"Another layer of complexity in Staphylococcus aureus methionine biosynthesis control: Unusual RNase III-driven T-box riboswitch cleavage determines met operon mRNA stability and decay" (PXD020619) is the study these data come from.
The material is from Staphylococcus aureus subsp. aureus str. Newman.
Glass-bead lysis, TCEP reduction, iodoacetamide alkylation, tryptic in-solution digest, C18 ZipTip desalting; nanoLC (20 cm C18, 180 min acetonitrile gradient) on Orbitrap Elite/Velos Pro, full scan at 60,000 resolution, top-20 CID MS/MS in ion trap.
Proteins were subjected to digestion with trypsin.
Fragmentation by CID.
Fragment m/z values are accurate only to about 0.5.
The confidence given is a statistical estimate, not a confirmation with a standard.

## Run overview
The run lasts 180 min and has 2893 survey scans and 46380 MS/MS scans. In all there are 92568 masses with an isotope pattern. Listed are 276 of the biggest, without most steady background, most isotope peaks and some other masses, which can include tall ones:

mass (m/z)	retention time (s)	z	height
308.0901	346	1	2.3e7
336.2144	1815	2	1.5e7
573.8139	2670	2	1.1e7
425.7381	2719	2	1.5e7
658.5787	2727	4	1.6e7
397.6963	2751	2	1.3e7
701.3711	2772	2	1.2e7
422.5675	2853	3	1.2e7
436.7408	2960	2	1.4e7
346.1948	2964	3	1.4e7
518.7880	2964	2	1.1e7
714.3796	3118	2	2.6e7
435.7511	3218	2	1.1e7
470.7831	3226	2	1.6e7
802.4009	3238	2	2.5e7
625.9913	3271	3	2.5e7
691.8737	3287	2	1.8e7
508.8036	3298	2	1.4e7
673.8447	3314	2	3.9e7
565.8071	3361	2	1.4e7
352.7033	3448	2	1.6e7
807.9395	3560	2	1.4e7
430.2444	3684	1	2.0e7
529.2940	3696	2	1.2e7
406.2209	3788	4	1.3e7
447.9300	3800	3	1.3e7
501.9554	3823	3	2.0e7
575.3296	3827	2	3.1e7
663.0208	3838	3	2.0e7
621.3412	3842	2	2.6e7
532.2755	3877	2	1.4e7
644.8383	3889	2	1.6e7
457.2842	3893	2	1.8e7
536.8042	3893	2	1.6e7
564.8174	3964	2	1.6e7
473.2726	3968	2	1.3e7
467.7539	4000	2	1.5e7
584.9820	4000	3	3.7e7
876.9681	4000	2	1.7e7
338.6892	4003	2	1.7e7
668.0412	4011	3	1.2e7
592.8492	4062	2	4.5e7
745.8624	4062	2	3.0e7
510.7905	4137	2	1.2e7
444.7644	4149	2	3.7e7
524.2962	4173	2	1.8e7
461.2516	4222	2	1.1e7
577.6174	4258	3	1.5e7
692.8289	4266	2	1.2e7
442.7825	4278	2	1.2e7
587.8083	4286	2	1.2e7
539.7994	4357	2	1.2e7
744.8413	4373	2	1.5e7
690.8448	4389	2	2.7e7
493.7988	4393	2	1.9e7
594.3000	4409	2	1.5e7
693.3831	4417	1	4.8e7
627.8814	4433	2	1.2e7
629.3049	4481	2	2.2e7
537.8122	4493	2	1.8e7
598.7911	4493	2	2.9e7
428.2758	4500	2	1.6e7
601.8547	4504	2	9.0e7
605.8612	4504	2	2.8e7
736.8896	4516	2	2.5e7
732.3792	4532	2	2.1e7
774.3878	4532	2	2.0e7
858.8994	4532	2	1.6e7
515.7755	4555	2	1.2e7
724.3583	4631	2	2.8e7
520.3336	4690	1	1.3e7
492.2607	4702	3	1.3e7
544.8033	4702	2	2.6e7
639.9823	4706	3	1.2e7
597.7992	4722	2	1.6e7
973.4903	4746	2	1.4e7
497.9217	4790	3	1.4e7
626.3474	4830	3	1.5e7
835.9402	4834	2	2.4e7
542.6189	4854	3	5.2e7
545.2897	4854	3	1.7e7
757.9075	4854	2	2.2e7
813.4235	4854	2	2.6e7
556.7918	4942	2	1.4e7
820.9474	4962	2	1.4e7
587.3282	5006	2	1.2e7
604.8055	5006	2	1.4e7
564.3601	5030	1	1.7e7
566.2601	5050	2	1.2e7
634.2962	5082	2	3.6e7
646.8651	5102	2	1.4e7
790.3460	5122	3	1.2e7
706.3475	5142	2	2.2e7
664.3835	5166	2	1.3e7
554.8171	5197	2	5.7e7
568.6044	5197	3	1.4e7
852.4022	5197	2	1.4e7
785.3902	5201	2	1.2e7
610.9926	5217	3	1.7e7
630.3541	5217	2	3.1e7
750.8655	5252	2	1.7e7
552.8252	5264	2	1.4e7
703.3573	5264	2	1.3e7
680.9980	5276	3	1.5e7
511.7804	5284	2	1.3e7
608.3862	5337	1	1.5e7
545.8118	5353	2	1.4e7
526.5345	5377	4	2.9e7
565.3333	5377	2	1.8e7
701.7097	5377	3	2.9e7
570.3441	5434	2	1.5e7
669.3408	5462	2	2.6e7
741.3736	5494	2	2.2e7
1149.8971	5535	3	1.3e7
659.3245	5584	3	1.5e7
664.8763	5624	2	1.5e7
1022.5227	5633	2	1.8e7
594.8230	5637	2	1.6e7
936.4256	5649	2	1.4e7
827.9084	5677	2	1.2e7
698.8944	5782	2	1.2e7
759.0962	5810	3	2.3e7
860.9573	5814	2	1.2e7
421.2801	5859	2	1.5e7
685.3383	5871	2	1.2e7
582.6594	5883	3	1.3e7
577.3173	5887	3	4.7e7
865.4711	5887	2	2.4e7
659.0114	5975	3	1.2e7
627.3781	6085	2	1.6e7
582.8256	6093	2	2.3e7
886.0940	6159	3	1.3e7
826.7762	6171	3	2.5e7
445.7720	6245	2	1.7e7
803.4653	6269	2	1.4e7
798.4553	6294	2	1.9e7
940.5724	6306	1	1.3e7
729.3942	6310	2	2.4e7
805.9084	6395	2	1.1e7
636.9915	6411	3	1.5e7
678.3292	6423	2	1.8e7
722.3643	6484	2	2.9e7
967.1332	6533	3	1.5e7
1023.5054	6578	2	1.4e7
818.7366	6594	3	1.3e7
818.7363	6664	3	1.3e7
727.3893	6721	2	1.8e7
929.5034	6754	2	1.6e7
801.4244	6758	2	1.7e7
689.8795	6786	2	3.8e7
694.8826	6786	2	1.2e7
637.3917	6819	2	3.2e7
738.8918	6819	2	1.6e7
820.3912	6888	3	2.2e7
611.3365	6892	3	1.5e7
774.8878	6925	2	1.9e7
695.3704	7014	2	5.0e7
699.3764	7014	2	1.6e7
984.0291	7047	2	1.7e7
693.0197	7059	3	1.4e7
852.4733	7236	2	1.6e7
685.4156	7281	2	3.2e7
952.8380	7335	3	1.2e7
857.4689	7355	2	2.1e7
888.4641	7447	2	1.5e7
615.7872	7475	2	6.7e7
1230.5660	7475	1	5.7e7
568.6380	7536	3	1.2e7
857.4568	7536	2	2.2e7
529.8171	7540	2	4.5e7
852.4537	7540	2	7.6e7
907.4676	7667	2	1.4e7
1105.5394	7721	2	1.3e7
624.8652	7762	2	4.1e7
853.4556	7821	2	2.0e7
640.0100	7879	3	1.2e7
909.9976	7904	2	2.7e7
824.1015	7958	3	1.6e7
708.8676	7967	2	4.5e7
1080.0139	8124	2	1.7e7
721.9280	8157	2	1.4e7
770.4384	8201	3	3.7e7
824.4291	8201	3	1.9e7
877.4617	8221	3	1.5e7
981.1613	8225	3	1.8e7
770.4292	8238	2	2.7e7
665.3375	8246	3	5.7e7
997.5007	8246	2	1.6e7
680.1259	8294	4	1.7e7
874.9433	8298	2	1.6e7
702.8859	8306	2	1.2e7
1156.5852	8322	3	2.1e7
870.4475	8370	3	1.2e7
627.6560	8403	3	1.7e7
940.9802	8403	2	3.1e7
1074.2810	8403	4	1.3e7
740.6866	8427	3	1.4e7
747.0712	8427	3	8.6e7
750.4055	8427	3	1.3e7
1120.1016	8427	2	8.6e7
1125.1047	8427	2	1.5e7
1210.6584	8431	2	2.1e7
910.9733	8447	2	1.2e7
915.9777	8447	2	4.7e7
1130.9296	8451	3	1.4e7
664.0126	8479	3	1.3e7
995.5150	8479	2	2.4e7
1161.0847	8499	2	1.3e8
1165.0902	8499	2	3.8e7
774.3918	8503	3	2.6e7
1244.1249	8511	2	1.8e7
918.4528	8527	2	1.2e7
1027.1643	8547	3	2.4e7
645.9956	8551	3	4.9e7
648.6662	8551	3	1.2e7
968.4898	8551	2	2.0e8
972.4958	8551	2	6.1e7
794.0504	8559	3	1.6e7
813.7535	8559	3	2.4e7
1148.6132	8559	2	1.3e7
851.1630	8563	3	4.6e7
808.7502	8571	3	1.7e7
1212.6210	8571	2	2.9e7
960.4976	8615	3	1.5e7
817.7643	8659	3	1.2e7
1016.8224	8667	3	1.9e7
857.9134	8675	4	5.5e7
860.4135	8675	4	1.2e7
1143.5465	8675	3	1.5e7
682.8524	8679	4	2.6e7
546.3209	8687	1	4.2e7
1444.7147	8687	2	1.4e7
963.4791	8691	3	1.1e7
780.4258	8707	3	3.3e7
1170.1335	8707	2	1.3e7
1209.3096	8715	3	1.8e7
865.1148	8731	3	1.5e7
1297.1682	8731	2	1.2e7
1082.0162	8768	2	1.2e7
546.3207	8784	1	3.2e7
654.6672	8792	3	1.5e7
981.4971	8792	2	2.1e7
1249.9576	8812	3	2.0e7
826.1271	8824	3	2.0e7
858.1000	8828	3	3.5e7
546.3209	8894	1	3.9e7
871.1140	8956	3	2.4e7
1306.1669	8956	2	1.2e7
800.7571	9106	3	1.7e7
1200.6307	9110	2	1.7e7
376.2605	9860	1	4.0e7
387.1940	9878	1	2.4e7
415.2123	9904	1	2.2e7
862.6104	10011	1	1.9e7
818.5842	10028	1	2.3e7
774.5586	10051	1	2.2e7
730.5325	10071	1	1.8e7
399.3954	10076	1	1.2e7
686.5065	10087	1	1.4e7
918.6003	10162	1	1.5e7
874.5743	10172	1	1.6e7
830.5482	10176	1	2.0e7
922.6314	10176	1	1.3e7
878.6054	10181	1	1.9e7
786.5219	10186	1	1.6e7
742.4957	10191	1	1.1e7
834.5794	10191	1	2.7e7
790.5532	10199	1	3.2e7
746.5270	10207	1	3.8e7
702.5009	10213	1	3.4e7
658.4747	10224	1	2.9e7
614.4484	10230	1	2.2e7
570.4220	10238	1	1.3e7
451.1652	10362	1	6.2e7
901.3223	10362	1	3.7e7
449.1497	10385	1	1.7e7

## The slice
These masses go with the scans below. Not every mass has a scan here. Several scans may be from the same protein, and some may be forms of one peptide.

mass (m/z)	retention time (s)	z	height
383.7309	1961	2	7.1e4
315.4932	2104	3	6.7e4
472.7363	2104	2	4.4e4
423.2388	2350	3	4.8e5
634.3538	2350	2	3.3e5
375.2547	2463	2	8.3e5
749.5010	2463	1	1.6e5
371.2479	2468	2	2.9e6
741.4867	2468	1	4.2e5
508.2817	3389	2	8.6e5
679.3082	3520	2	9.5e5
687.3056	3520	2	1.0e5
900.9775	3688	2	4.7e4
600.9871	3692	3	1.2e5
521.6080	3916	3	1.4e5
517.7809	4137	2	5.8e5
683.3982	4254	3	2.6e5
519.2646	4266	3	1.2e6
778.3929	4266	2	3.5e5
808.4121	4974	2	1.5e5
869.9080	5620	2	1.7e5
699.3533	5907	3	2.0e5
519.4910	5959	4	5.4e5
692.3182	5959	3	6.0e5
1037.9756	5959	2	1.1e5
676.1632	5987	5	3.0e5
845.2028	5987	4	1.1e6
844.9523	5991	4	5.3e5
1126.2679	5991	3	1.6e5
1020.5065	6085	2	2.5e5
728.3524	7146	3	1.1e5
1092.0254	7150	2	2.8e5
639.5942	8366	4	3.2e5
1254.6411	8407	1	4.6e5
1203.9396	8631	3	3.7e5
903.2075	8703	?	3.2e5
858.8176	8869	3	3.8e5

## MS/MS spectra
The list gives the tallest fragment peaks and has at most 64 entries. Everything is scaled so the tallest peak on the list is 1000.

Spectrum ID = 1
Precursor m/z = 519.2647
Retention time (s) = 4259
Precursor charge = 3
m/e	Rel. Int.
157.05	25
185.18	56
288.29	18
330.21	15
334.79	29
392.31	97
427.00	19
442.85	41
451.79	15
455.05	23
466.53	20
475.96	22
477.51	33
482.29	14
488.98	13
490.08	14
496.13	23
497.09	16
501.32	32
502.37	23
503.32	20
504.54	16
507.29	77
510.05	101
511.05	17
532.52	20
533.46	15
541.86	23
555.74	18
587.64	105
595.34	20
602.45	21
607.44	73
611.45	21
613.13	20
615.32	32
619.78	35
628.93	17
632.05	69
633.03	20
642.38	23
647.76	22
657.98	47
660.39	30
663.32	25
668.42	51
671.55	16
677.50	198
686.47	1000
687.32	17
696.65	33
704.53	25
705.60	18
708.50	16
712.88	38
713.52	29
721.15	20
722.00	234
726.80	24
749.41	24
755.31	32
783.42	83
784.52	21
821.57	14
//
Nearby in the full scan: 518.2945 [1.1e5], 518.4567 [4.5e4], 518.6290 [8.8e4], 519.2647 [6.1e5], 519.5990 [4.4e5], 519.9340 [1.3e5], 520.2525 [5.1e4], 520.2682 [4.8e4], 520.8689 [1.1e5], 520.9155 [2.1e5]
Assignment: LAGTMEGLN(+0.98)GDVIHK
Posterior probability: 99%
Other contenders: none
Source protein: S-ribosylhomocysteine lyase (luxS, A6QIX8)
Fragment annotation:
611.45  y5
668.42  y6
783.42  y7
392.31  y7(2+)
477.51  y9(2+)
541.86  y10(2+)
607.44  y11(2+)
657.98  y12(2+)
686.47  y13(2+)
722.00  y14(2+)
185.18  b2
660.39  b7
677.50  y13-18(2+)
784.52  y7 iso1

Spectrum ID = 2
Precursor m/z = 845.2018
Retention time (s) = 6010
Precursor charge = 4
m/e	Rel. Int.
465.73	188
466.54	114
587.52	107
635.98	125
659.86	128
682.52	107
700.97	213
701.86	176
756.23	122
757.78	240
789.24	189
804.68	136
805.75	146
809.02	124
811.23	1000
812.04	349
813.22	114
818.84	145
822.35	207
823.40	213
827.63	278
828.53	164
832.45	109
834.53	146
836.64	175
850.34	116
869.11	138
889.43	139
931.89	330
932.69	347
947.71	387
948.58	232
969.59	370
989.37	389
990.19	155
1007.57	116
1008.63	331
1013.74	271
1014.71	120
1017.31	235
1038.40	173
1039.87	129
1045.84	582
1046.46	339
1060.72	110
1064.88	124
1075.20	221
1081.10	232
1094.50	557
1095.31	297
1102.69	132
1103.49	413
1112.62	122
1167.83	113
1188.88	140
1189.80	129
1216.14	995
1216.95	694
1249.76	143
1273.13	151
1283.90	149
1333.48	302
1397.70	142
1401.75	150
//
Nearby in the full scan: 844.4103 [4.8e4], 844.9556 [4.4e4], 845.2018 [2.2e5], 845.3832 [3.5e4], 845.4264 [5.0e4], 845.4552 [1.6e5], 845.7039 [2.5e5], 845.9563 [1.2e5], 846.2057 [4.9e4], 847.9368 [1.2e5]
Assignment: HQKPTQLN(+0.98)PEGGILETEAAIHVSNVQLLDPK
Posterior probability: 40%
Other contenders: HQKPTQLNPEGGILETEAAIHVSNVQLLDPK isolated at M+1, 20%; HQ(+0.98)KPTQLNPEGGILETEAAIHVSNVQLLDPK, 15%; HQKPTQ(+0.98)LNPEGGILETEAAIHVSNVQLLDPK, 15%
Source protein: Large ribosomal subunit protein uL24 (rplX, A6QJ81)
Fragment annotation for the leading candidate:
1013.74  y9
1112.62  y10
1249.76  y11
932.69  y17(2+)
989.37  y18(2+)
1102.69  y21(2+)
1216.14  y23(2+)
811.23  y23(3+)
1273.13  y24(2+)
1401.75  b13
1008.63  b19(2+)
1283.90  b24(2+)
1333.48  b25(2+)
889.43  b25(3+)
1397.70  b26(2+)
969.59  b27(3+)
1007.57  b28(3+)
1014.71  y9 iso1

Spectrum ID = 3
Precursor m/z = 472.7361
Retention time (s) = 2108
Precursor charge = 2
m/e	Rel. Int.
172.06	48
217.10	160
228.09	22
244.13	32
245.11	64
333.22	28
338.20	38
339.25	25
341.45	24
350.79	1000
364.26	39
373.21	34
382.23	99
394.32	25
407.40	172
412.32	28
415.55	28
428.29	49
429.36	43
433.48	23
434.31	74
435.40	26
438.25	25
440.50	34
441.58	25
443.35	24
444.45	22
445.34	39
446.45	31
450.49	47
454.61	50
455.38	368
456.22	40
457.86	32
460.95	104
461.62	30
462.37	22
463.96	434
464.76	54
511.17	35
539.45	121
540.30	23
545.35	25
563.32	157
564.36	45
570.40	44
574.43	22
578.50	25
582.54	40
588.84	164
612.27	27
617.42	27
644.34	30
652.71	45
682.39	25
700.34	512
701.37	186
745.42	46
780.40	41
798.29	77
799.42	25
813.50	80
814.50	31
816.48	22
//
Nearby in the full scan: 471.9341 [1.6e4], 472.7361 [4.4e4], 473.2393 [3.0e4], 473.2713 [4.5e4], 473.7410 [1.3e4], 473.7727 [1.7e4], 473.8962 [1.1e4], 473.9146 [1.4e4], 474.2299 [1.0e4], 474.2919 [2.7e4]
Assignment: MLHETWK
Posterior probability: 99%
Other contenders: none
Source protein: Uncharacterized protein (NWMN_1323, A0A0H3K8I5)
Fragment annotation:
333.22  y2
434.31  y3
563.32  y4
700.34  y5
350.79  y5(2+)
813.50  y6
407.40  y6(2+)
245.11  b2
382.23  b3
612.27  b5
545.35  y4-18
682.39  y5-18
364.26  b3-18
780.40  b6-18
217.10  a2
463.96  precursor-18(2+)
435.40  y3 iso1
564.36  y4 iso1
701.37  y5 iso1
814.50  y6 iso1

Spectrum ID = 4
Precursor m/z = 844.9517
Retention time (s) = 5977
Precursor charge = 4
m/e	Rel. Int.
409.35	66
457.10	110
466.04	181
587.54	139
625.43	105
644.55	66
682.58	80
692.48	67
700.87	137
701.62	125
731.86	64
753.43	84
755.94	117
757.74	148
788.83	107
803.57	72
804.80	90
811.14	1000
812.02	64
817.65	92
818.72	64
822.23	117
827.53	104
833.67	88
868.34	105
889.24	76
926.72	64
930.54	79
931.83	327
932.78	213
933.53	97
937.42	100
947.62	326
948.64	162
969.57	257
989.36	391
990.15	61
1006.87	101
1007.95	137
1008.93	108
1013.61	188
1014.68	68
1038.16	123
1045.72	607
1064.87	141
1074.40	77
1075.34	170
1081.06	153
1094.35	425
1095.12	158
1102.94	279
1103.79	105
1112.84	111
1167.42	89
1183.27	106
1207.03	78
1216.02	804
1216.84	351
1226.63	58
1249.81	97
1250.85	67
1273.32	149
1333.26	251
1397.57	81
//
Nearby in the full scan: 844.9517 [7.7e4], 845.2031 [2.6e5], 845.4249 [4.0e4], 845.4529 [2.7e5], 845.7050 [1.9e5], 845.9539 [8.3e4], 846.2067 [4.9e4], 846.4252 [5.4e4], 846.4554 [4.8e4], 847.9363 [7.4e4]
Assignment: HQKPTQLNPEGGILETEAAIHVSNVQLLDPK
Posterior probability: 99%
Other contenders: none
Source protein: Large ribosomal subunit protein uL24 (rplX, A6QJ81)
Fragment annotation:
926.72  y8
1013.61  y9
1112.84  y10
1249.81  y11
817.65  y15(2+)
868.34  y16(2+)
989.36  y18(2+)
1045.72  y19(2+)
1074.40  y20(2+)
1102.94  y21(2+)
1167.42  y22(2+)
1216.02  y23(2+)
811.14  y23(3+)
1038.16  y29(3+)
947.62  b8
587.54  b10(2+)
644.55  b12(2+)
700.87  b13(2+)
757.74  b14(2+)
822.23  b15(2+)
937.42  b17(2+)
1007.95  b19(2+)
1064.87  b20(2+)
755.94  b21(3+)
1226.63  b23(2+)
931.83  b26(3+)
930.54  b8-17
625.43  y11(2+) or b17(3+)
948.64  b8 iso1
1014.68  y9 iso1
1250.85  y11 iso1

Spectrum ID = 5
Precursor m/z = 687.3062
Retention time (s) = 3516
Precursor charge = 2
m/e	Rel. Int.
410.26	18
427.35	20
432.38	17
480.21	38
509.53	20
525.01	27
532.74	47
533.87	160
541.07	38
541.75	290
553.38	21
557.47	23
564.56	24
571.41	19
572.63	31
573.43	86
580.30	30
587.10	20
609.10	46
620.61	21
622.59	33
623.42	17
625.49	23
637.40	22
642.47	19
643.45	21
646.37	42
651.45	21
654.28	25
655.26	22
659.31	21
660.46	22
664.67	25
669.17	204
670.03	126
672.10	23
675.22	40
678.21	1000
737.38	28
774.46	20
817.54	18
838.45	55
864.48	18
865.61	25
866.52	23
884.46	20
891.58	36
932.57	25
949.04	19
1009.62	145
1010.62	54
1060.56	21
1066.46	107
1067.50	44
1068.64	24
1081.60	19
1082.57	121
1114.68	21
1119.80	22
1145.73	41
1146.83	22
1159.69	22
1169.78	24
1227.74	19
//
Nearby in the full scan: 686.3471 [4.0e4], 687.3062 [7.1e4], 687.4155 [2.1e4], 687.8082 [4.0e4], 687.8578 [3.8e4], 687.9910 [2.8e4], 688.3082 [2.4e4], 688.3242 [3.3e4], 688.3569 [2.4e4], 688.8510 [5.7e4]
Assignment: QYPM(+15.99)TQEGFEK
Posterior probability: 99%
Other contenders: none
Source protein: Transcription elongation factor GreA (greA, A6QHF1)
Fragment annotation:
480.21  y4
838.45  y7
1082.57  y9
541.75  y9(2+)
637.40  b5
678.21  precursor-18(2+)

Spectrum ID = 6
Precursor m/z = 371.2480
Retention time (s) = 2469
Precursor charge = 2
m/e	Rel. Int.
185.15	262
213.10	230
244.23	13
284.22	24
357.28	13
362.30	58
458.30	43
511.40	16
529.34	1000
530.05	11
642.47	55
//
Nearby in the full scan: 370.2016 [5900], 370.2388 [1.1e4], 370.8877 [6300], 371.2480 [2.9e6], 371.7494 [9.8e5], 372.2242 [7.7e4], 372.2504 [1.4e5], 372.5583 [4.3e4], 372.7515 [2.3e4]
Assignment: VIATLPK
Posterior probability: 99%
Other contenders: none
Source protein: Large ribosomal subunit protein uL24 (rplX, A6QJ81)
Fragment annotation:
244.23  y2
357.28  y3
458.30  y4
529.34  y5
642.47  y6
213.10  b2
284.22  b3
511.40  y5-18
185.15  a2
362.30  precursor-18(2+)

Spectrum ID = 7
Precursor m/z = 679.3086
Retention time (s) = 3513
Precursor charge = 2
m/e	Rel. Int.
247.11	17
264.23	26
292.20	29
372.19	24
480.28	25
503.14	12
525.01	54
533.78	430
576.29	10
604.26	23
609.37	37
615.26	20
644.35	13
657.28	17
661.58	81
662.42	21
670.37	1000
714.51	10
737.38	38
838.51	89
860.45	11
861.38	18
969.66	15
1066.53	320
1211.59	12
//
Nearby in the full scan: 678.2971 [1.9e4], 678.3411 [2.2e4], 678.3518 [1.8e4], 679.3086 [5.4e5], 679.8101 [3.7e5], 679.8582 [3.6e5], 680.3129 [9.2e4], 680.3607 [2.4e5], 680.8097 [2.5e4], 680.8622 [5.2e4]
Compared with scan 5, this peptide measures about 16.00 Da lighter. The peaks in common include that scan's y4 and y7. Shifted by that mass, divided by the ion's charge: that scan's y9 to 1066.53, y9(2+) to 533.78.
Assignment: QYPMTQEGFEK
Posterior probability: 99%
Other contenders: none
Source protein: Transcription elongation factor GreA (greA, A6QHF1)
Fragment annotation:
480.28  y4
609.37  y5
737.38  y6
838.51  y7
1066.53  y9
533.78  y9(2+)
292.20  b2
525.01  y9-18(2+)
372.19  b3-17
604.26  b5-17
860.45  b7-18
861.38  b7-17
264.23  a2
670.37  precursor-18(2+)

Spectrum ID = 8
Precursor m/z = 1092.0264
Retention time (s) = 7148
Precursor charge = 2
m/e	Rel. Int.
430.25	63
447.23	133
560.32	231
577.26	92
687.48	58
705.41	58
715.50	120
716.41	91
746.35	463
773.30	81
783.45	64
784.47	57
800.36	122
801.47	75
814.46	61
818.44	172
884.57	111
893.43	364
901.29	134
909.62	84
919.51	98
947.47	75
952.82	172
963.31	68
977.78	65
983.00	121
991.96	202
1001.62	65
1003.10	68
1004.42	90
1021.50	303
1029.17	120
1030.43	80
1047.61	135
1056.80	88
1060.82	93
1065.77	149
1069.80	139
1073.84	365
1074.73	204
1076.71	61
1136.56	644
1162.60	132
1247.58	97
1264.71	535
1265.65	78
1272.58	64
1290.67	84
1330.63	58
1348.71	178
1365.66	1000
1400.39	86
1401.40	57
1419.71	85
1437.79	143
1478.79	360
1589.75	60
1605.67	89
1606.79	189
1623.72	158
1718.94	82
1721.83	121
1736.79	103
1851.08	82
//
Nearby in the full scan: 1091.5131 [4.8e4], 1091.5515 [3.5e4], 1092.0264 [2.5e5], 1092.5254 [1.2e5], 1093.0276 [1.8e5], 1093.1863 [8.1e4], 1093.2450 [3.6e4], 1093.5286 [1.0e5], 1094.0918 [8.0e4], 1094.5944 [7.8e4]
Assignment: VTFNDQLTQDQFWLNGEK
Posterior probability: 99%
Other contenders: none
Source protein: diphosphomevalonate decarboxylase (mvaD, A0A0H3K6I2)
Fragment annotation:
447.23  y4
560.32  y5
746.35  y6
893.43  y7
1021.50  y8
1136.56  y9
1264.71  y10
1365.66  y11
1478.79  y12
1606.79  y13
1721.83  y14
991.96  y16(2+)
577.26  b5
705.41  b6
818.44  b7
919.51  b8
1047.61  b9
1162.60  b10
1290.67  b11
1437.79  b12
1623.72  b13
1736.79  b14
430.25  y4-17
1004.42  y8-17
1247.58  y10-17
1348.71  y11-17
1589.75  y13-17
909.62  y15-18(2+)
983.00  y16-18(2+)
687.48  b6-18
800.36  b7-18
1030.43  b9-17
1272.58  b11-18
1419.71  b12-18
1605.67  b13-18
1265.65  y10 iso1

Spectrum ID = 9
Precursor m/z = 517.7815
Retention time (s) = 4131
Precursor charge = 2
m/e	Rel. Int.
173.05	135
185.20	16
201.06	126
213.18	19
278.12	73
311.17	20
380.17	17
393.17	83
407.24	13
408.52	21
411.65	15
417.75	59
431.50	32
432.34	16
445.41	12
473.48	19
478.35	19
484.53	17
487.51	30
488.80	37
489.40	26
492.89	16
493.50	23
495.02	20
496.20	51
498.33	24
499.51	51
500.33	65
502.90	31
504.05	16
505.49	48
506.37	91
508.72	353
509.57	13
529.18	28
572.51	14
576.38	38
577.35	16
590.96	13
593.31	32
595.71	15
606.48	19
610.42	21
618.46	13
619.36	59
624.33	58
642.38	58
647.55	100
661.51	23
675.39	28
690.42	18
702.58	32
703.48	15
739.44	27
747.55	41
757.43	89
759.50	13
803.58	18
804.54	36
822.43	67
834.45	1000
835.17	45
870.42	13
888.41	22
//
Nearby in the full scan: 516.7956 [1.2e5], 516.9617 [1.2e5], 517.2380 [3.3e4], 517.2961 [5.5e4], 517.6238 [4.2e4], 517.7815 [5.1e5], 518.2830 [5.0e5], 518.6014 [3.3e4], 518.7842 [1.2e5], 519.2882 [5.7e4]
Assignment: TVSQLIDMK
Posterior probability: 99%
Other contenders: none
Source protein: 3-methyl-2-oxobutanoate hydroxymethyltransferase (panB, A6QK86)
Fragment annotation:
278.12  y2
393.17  y3
506.37  y4
619.36  y5
747.55  y6
834.45  y7
417.75  y7(2+)
201.06  b2
529.18  b5
642.38  b6
757.43  b7
888.41  b8
624.33  b6-18
739.44  b7-18
173.05  a2
508.72  precursor-18(2+)

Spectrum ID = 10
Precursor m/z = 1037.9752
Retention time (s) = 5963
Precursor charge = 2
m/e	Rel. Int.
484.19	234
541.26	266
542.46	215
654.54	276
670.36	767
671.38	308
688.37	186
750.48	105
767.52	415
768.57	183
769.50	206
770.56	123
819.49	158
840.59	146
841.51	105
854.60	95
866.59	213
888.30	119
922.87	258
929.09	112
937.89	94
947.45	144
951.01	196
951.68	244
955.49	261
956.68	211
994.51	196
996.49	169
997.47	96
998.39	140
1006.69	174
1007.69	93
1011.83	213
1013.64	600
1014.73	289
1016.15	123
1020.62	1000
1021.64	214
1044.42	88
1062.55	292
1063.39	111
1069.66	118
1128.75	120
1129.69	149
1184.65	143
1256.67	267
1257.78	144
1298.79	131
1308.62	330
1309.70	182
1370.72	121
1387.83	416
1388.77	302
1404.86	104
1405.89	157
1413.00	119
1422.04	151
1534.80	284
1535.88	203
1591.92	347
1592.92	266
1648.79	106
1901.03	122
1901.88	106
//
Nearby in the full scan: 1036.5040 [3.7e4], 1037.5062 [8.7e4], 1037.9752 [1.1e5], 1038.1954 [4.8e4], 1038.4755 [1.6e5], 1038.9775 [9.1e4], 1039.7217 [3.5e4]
Assignment: SSGHDGFMQDFVLLNHDR
Posterior probability: 99%
Other contenders: none
Source protein: Ribulose-5-phosphate reductase (tarJ, A0A0H3K5U9)
Fragment annotation:
654.54  y5
767.52  y6
866.59  y7
1013.64  y8
1128.75  y9
1256.67  y10
1387.83  y11
1591.92  y13
1901.03  y16
994.51  y17(2+)
484.19  b5
688.37  b7
819.49  b8
947.45  b9
1062.55  b10
1308.62  b12
1648.79  b15
750.48  y6-17
1370.72  y11-17
670.36  b7-18
1044.42  b10-18
541.26  b6 or y4
951.01  y16(2+) or b17(2+)
1534.80  y12 or b14
671.38  b7-18 iso1
768.57  y6 iso1
1014.73  y8 iso1
1063.39  b10 iso1
1257.78  y10 iso1
1309.70  b12 iso1
1388.77  y11 iso1
1592.92  y13 iso1
1901.88  y16 iso1

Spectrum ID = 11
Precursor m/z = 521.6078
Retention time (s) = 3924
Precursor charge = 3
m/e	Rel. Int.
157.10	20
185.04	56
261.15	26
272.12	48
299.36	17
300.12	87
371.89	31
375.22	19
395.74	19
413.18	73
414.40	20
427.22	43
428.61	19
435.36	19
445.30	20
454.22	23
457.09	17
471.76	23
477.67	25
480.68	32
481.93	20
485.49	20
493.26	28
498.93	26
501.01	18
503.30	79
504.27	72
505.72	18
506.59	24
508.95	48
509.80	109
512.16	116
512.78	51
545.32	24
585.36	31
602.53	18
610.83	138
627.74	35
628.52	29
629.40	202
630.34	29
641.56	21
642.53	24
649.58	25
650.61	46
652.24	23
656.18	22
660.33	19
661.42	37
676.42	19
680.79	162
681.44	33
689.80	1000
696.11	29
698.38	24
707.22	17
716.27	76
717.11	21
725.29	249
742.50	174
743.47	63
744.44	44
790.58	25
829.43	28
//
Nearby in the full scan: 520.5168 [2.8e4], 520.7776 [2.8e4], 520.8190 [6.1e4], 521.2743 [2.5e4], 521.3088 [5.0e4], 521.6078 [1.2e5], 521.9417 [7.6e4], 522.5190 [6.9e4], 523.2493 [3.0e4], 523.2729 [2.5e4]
Against scan 1, the neutral mass is about 7.03 Da heavier. The peaks in common include that scan's b2 and b7. Moved by the same mass, divided by the ion's charge: that scan's y7 to 790.58, y10(2+) to 545.32, y11(2+) to 610.83, y12(2+) to 661.42, y13(2+) to 689.80.
Assignment: LAGTMEGLNGDVIHK(+8.01)
Posterior probability: 99%
Other contenders: none
Source protein: S-ribosylhomocysteine lyase (luxS, A6QIX8)
Fragment annotation:
790.58  y7
545.32  y10(2+)
610.83  y11(2+)
661.42  y12(2+)
689.80  y13(2+)
725.29  y14(2+)
185.04  b2
660.33  b7
680.79  y13-18(2+)
157.10  a2

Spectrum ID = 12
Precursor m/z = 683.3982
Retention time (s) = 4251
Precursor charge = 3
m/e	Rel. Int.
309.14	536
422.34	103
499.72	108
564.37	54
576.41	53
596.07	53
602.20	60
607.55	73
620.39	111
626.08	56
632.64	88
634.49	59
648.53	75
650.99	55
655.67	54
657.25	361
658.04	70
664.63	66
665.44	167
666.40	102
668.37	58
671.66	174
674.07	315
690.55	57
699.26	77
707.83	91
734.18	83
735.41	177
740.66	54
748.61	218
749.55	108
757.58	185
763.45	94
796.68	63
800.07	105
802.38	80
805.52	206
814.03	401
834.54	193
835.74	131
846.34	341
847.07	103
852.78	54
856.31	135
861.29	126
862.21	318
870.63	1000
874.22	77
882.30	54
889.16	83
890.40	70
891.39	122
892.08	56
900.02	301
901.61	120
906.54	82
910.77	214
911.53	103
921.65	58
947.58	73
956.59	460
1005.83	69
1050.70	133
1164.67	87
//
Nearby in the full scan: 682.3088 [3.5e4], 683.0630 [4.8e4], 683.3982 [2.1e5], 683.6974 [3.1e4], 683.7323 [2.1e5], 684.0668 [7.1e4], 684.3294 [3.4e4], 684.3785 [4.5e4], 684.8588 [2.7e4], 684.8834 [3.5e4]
Assignment: K(+8.01)LQLEDVSENK(+8.01)NVIIPGK(+8.01)
Posterior probability: 99%
Other contenders: none
Source protein: Beta sliding clamp (dnaN, P0A024)
Fragment annotation:
309.14  y3
422.34  y4
634.49  y6
564.37  y10(2+)
657.25  y12(2+)
900.02  y16(2+)
956.59  y17(2+)
620.39  b5
735.41  b6
834.54  b7
921.65  b8
1050.70  b9
1164.67  b10
650.99  b11(2+)
707.83  b12(2+)
757.58  b13(2+)
814.03  b14(2+)
870.63  b15(2+)
648.53  y12-18(2+)
748.61  y7 or b13-18(2+)

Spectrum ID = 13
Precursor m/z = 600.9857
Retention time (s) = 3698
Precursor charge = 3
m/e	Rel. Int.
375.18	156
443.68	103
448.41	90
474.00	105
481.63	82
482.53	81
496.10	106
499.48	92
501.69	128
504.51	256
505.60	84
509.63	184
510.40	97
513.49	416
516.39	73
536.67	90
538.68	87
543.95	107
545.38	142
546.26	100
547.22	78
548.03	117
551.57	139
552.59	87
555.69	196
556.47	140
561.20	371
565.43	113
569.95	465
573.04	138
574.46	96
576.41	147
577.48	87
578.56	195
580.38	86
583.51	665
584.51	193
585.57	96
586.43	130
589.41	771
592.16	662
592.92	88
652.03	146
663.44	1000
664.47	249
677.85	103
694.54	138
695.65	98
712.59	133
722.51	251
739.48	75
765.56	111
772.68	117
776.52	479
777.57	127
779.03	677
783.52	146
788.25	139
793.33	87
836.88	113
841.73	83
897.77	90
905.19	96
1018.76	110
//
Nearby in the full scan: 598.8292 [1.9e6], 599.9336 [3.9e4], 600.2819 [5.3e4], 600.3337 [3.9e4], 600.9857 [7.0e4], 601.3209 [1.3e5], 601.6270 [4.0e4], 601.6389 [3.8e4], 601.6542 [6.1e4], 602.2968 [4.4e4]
Assignment: EKLQNVANQLSQDSVK
Posterior probability: 99%
Other contenders: none
Source protein: NAD-dependent epimerase/dehydratase (NWMN_2375, A0A0H3KAF8)
Fragment annotation:
448.41  y4
576.41  y5
663.44  y6
776.52  y7
545.38  y10(2+)
652.03  y12(2+)
772.68  y14(2+)
836.88  y15(2+)
499.48  b4
712.59  b6
783.52  b7
513.49  b9(2+)
569.95  b10(2+)
664.47  y6 iso1
777.57  y7 iso1

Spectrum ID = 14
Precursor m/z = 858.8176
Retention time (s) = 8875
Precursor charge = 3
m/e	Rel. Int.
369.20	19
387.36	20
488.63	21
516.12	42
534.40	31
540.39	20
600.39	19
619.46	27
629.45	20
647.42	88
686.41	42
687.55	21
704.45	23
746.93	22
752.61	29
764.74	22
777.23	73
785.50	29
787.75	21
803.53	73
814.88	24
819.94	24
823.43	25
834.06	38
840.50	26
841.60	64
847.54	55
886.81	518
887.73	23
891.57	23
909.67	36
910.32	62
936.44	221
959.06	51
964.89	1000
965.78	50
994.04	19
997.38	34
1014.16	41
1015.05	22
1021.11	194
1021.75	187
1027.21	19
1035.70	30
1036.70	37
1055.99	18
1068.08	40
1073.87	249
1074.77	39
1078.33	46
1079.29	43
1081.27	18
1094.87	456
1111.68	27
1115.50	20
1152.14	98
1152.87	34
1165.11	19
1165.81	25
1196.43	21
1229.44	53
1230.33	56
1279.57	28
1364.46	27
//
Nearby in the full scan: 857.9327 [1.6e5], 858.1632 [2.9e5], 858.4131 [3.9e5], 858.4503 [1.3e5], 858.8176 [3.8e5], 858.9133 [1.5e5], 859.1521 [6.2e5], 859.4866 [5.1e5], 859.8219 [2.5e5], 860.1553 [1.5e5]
Assignment: SADIFLGVPFNIASYALLTHLIAK
Posterior probability: 90%
Other contenders: none
Source protein: Thymidylate synthase (thyA, A6QGX8)
Fragment annotation:
764.74  y14(2+)
886.81  y16(2+)
936.44  y17(2+)
964.89  y18(2+)
1021.11  y19(2+)
1094.87  y20(2+)
534.40  b5
647.42  b6
704.45  b7
803.53  b8
834.06  b16(2+)
686.41  b7-18
785.50  b8-18
687.55  b7-18 iso1

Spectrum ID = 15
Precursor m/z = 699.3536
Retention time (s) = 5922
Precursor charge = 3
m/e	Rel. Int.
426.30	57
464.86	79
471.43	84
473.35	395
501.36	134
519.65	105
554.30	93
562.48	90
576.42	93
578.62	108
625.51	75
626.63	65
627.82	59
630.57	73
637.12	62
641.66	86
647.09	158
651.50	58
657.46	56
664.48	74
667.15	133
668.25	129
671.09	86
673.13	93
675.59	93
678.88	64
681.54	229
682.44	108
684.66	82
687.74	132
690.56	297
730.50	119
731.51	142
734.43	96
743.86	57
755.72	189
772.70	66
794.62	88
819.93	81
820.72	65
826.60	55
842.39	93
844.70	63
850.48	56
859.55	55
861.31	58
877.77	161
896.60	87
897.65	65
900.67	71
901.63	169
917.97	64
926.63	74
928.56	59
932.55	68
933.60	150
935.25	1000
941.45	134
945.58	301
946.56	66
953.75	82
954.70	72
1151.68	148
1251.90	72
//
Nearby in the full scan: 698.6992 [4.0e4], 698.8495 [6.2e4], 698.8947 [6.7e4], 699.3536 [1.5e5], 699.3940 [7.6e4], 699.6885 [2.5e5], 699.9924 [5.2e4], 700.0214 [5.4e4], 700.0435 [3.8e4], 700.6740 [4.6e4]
Assignment: (+57.02)-GLDDEVRVPLPNGGEMNVK
Posterior probability: 55%
Other contenders: none
Source protein: Transcription elongation factor GreA (greA, A6QHF1), if the peptide is right
Fragment annotation:
734.43  y7
945.58  y9
578.62  y11(2+)
755.72  y14(2+)
819.93  y15(2+)
877.77  y16(2+)
935.25  y17(2+)
842.39  b7
941.45  b8
1151.68  b10
576.42  b10(2+)
673.13  b12-18(2+)
794.62  b15-18(2+)
473.35  y9(2+) or y4-18
946.56  y9 iso1

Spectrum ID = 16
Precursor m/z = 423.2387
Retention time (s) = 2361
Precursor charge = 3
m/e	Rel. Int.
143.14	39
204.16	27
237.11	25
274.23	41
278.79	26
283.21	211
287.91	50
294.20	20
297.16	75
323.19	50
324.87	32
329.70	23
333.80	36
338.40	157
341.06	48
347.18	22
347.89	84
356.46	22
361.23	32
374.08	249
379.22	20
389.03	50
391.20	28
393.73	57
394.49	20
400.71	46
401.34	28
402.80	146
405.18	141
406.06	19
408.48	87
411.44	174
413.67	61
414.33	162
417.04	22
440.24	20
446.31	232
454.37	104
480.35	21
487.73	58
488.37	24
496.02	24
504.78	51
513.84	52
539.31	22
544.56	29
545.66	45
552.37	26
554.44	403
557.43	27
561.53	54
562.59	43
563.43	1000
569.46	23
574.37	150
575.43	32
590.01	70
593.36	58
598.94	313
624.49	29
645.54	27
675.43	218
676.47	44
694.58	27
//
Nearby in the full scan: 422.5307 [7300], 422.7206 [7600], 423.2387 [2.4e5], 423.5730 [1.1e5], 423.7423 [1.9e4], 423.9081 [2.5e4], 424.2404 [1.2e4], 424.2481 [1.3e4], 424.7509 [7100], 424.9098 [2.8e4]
Assignment: AAVHTITQGLEK
Posterior probability: 99%
Other contenders: none
Source protein: NAD-dependent epimerase/dehydratase (NWMN_2375, A0A0H3KAF8)
Fragment annotation:
446.31  y4
574.37  y5
675.43  y6
338.40  y6(2+)
563.43  y10(2+)
598.94  y11(2+)
143.14  b2
379.22  b4
480.35  b5
593.36  b6
347.89  b7(2+)
554.44  y10-18(2+)
402.80  b8-18(2+)
575.43  y5 iso1
676.47  y6 iso1

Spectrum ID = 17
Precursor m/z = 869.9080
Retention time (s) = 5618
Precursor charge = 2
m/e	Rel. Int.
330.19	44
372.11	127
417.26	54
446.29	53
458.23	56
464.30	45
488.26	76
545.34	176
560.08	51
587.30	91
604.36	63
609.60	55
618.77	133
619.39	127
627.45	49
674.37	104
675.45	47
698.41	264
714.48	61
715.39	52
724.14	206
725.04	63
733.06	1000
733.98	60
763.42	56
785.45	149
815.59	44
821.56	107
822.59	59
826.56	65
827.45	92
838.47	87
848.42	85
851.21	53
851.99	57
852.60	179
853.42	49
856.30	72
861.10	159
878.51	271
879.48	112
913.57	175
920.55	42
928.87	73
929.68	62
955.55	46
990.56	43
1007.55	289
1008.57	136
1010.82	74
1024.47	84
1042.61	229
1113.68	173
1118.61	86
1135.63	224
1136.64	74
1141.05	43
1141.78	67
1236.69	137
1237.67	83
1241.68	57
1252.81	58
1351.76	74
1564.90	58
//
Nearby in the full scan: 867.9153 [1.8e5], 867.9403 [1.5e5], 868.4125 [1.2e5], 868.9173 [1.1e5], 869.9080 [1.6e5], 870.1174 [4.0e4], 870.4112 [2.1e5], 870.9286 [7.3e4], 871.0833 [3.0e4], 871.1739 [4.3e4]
Assignment: (-17.03)-QYPMTQEGFEKLER
Posterior probability: 99%
Other contenders: none
Source protein: Transcription elongation factor GreA (greA, A6QHF1)
Fragment annotation:
417.26  y3
545.34  y4
674.37  y5
821.56  y6
878.51  y7
1007.55  y8
1135.63  y9
1236.69  y10
618.77  y10(2+)
733.06  y12(2+)
372.11  b3
604.36  b5
990.56  y8-17
1118.61  y9-17
587.30  b5-17
861.10  precursor-18(2+)
675.45  y5 iso1
822.59  y6 iso1
879.48  y7 iso1
1008.57  y8 iso1
1136.64  y9 iso1
1237.67  y10 iso1

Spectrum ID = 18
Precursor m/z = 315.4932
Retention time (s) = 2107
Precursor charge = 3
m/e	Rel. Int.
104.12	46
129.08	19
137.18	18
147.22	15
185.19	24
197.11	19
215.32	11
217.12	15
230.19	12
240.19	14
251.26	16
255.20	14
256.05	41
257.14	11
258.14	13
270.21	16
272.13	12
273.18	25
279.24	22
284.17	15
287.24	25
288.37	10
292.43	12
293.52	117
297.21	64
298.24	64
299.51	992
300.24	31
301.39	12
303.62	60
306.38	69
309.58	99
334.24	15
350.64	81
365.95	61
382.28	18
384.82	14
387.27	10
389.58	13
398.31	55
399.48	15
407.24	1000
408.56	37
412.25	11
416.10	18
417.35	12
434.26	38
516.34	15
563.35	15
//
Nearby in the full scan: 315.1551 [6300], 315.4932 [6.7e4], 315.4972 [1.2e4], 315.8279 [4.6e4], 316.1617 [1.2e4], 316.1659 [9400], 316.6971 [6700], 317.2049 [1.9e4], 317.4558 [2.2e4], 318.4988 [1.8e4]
The same neutral mass as scan 3, at another charge and at about the same time. Shared peaks include scan 3's y3, y5(2+) and y6(2+).
Assignment: MLHETWK
Posterior probability: 99%
Other contenders: none
Source protein: Uncharacterized protein (NWMN_1323, A0A0H3K8I5)
Fragment annotation:
434.26  y3
350.64  y5(2+)
407.24  y6(2+)
256.05  b4(2+)
273.18  y4-18(2+)
309.58  precursor-18(3+)

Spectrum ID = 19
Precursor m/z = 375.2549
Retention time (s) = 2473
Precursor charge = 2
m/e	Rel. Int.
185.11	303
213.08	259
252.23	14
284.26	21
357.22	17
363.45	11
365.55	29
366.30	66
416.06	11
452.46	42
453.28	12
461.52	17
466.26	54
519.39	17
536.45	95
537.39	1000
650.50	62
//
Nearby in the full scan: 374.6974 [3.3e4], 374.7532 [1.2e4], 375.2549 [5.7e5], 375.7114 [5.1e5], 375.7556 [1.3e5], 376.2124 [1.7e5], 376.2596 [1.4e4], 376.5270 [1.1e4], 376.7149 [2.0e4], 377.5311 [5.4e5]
Relative to scan 6, this peptide measures about 8.01 Da heavier. The peaks in common include that scan's b2 and b3. Moved by the same mass: that scan's y2 to 252.23, y4 to 466.26, y5 to 537.39, y6 to 650.50.
Assignment: VIATLPK(+8.01)
Posterior probability: 99%
Other contenders: none
Source protein: Large ribosomal subunit protein uL24 (rplX, A6QJ81)
Fragment annotation:
252.23  y2
466.26  y4
537.39  y5
650.50  y6
213.08  b2
284.26  b3
519.39  y5-18
185.11  a2
366.30  precursor-18(2+)

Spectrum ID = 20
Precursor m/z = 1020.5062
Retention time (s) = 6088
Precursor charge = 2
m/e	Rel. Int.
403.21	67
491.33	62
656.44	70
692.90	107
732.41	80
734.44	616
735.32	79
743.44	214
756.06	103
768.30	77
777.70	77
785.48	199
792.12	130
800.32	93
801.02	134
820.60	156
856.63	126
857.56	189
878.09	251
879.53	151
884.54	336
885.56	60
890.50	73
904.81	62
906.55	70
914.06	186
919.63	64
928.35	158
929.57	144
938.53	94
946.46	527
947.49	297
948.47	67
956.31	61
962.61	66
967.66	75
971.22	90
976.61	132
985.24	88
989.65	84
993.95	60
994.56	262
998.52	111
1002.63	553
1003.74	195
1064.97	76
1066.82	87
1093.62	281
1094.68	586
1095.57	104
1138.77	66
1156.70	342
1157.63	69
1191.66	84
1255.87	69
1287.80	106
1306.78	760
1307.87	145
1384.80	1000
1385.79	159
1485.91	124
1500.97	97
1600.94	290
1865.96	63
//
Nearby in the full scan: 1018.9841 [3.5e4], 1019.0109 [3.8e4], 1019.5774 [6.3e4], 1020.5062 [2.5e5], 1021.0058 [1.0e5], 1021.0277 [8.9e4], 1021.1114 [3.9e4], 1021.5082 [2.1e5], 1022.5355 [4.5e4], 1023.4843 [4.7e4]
Assignment: GLDDEVRVPLPN(+0.98)GGEMNVK
Posterior probability: 98%
Other contenders: none
Source protein: Transcription elongation factor GreA (greA, A6QHF1)
Fragment annotation:
491.33  y4
734.44  y7
946.46  y9
1156.70  y11
1255.87  y12
756.06  y14(2+)
820.60  y15(2+)
878.09  y16(2+)
785.48  b7
884.54  b8
1094.68  b10
1191.66  b11
1306.78  b12
1138.77  y11-18
768.30  b7-17
856.63  a8
1865.96  a18
735.32  y7 iso1
885.56  b8 iso1
947.49  y9 iso1
1095.57  b10 iso1
1157.63  y11 iso1
1307.87  b12 iso1

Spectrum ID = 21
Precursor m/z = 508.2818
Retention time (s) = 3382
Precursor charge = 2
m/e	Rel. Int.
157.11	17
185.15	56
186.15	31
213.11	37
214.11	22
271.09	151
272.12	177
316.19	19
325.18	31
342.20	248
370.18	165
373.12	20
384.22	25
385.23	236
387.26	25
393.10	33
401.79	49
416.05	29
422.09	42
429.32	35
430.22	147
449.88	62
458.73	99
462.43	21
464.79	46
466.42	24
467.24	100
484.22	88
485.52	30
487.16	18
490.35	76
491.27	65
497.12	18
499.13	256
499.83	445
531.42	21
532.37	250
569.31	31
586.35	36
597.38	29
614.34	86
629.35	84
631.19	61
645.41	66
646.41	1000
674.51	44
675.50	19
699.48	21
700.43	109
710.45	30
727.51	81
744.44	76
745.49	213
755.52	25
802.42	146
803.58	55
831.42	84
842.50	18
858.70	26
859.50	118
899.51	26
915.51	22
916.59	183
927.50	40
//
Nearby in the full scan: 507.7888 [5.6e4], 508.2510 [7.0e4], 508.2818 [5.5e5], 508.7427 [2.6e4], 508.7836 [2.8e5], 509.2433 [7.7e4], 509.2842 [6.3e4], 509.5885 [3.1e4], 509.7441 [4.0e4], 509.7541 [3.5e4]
Assignment: VGNVNFISR(+10.01)
Posterior probability: 99%
Other contenders: none
Source protein: Beta sliding clamp (dnaN, P0A024)
Fragment annotation:
185.15  y1
272.12  y2
385.23  y3
532.37  y4
646.41  y5
745.49  y6
859.50  y7
430.22  y7(2+)
916.59  y8
458.73  y8(2+)
157.11  b2
271.09  b3
370.18  b4
484.22  b5
631.19  b6
744.44  b7
831.42  b8
629.35  y5-17
842.50  y7-17
899.51  y8-17
467.24  b5-17
614.34  b6-17
342.20  a4
727.51  y6-18 or b7-17
499.13  precursor-18(2+)

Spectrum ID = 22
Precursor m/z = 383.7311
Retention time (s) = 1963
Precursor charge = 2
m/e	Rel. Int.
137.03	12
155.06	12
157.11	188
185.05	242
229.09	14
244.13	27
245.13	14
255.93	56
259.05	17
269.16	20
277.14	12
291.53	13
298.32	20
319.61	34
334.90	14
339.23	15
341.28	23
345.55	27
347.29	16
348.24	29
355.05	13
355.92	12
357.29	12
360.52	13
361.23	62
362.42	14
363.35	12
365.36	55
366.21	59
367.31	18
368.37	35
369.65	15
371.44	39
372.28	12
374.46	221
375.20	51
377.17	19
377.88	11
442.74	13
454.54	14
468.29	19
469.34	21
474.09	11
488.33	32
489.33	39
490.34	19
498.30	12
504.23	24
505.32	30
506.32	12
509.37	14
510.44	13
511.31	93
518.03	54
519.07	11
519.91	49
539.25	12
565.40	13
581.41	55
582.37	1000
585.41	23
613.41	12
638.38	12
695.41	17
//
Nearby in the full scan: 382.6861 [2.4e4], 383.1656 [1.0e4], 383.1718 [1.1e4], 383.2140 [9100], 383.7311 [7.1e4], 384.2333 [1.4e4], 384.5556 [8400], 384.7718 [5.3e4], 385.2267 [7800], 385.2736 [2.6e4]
Assignment: ALAELNK(+8.01)
Posterior probability: 95%
Other contenders: none
Source protein: Beta sliding clamp (dnaN, P0A024)
Fragment annotation:
511.31  y4
582.37  y5
348.24  y6(2+)
185.05  b2
157.11  a2
374.46  precursor-18(2+)

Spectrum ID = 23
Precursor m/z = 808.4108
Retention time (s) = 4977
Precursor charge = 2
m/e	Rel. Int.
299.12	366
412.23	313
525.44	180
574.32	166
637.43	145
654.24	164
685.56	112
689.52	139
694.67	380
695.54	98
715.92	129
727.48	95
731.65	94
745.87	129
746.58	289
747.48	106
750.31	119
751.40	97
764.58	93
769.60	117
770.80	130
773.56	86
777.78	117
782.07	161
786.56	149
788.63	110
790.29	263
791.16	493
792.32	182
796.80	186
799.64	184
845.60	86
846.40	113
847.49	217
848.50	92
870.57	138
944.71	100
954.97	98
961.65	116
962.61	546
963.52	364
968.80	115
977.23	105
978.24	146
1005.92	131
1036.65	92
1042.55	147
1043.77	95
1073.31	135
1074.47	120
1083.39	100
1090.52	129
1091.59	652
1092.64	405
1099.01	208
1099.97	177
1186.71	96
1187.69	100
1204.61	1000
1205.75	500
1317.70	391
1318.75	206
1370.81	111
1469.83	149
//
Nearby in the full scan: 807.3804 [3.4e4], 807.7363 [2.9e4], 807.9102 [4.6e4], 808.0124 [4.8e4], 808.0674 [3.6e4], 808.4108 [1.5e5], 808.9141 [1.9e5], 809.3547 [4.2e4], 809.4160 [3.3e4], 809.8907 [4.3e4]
Assignment: NALIIEDTGDNN(+0.98)VVK
Posterior probability: 55%
Other contenders: NALIIEDTGDN(+0.98)NVVK, 45%
The peaks do not settle the modification site.
Source protein: Transcription elongation factor GreA (greA, A6QHF1)
Fragment annotation for the leading candidate:
574.32  y5
689.52  y6
746.58  y7
847.49  y8
962.61  y9
1091.59  y10
1204.61  y11
1317.70  y12
715.92  y13(2+)
299.12  b3
412.23  b4
525.44  b5
654.24  b6
769.60  b7
870.57  b8
1042.55  b10
1370.81  b13
1469.83  b14
1186.71  y11-18
1187.69  y11-17
637.43  b6-17
799.64  precursor-18(2+)
747.48  y7 iso1
848.50  y8 iso1
963.52  y9 iso1
1092.64  y10 iso1
1205.75  y11 iso1
1318.75  y12 iso1

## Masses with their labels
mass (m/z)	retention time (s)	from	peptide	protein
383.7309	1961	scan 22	ALAELNK(+8.01)	dnaN
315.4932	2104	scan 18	MLHETWK	Uncharacterized protein (A0A0H3K8I5)
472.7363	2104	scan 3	MLHETWK	Uncharacterized protein (A0A0H3K8I5)
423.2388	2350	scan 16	AAVHTITQGLEK	NAD-dependent epimerase/dehydratase (A0A0H3KAF8)
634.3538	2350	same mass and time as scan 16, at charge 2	AAVHTITQGLEK	NAD-dependent epimerase/dehydratase (A0A0H3KAF8)
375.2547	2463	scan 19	VIATLPK(+8.01)	rplX
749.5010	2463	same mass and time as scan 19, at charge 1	VIATLPK(+8.01)	rplX
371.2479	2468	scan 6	VIATLPK	rplX
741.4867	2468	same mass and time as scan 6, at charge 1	VIATLPK	rplX
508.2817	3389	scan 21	VGNVNFISR(+10.01)	dnaN
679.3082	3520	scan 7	QYPMTQEGFEK	greA
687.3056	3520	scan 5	QYPM(+15.99)TQEGFEK	greA
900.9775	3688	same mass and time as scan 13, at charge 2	EKLQNVANQLSQDSVK	NAD-dependent epimerase/dehydratase (A0A0H3KAF8)
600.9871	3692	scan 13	EKLQNVANQLSQDSVK	NAD-dependent epimerase/dehydratase (A0A0H3KAF8)
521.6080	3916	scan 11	LAGTMEGLNGDVIHK(+8.01)	luxS
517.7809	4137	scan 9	TVSQLIDMK	panB
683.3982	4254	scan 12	K(+8.01)LQLEDVSENK(+8.01)NVIIPGK(+8.01)	dnaN
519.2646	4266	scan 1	LAGTMEGLN(+0.98)GDVIHK	luxS
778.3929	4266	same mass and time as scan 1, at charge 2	LAGTMEGLN(+0.98)GDVIHK	luxS
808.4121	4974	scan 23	NALIIEDTGDNN(+0.98)VVK (site uncertain)	greA
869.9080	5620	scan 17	(-17.03)-QYPMTQEGFEKLER	greA
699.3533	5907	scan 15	(+57.02)-GLDDEVRVPLPNGGEMNVK (uncertain)	greA, if the peptide is right
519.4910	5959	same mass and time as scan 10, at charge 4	SSGHDGFMQDFVLLNHDR	tarJ
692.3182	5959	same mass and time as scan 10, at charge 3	SSGHDGFMQDFVLLNHDR	tarJ
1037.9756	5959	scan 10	SSGHDGFMQDFVLLNHDR	tarJ
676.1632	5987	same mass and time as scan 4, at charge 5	HQKPTQLNPEGGILETEAAIHVSNVQLLDPK	rplX
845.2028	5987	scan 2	HQKPTQLN(+0.98)PEGGILETEAAIHVSNVQLLDPK (modification uncertain)	rplX
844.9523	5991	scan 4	HQKPTQLNPEGGILETEAAIHVSNVQLLDPK	rplX
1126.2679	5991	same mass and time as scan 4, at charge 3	HQKPTQLNPEGGILETEAAIHVSNVQLLDPK	rplX
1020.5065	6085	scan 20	GLDDEVRVPLPN(+0.98)GGEMNVK	greA
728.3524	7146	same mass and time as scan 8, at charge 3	VTFNDQLTQDQFWLNGEK	mvaD
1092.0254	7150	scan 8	VTFNDQLTQDQFWLNGEK	mvaD
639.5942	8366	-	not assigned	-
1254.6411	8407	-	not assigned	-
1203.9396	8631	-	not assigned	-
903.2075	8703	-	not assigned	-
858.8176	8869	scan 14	SADIFLGVPFNIASYALLTHLIAK	thyA

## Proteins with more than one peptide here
- Scans 2, 4, 6 and 19: 2 peptides of Large ribosomal subunit protein uL24 (rplX, A6QJ81). These scans cover residues 23-29 and 44-74 of its 105 residues.
- Scans 5, 7, 17, 20 and 23: 4 peptides of Transcription elongation factor GreA (greA, A6QHF1). These scans cover residues 6-19, 74-88 and 135-153 of its 158 residues. Scan 15 may belong here too.
- Scans 12, 21 and 22: 3 peptides of Beta sliding clamp (dnaN, P0A024). These scans cover residues 189-213 and 235-243 of its 377 residues.
- Scans 13 and 16: 2 peptides of NAD-dependent epimerase/dehydratase (NWMN_2375, A0A0H3KAF8). These scans cover residues 41-56 and 158-169 of its 231 residues.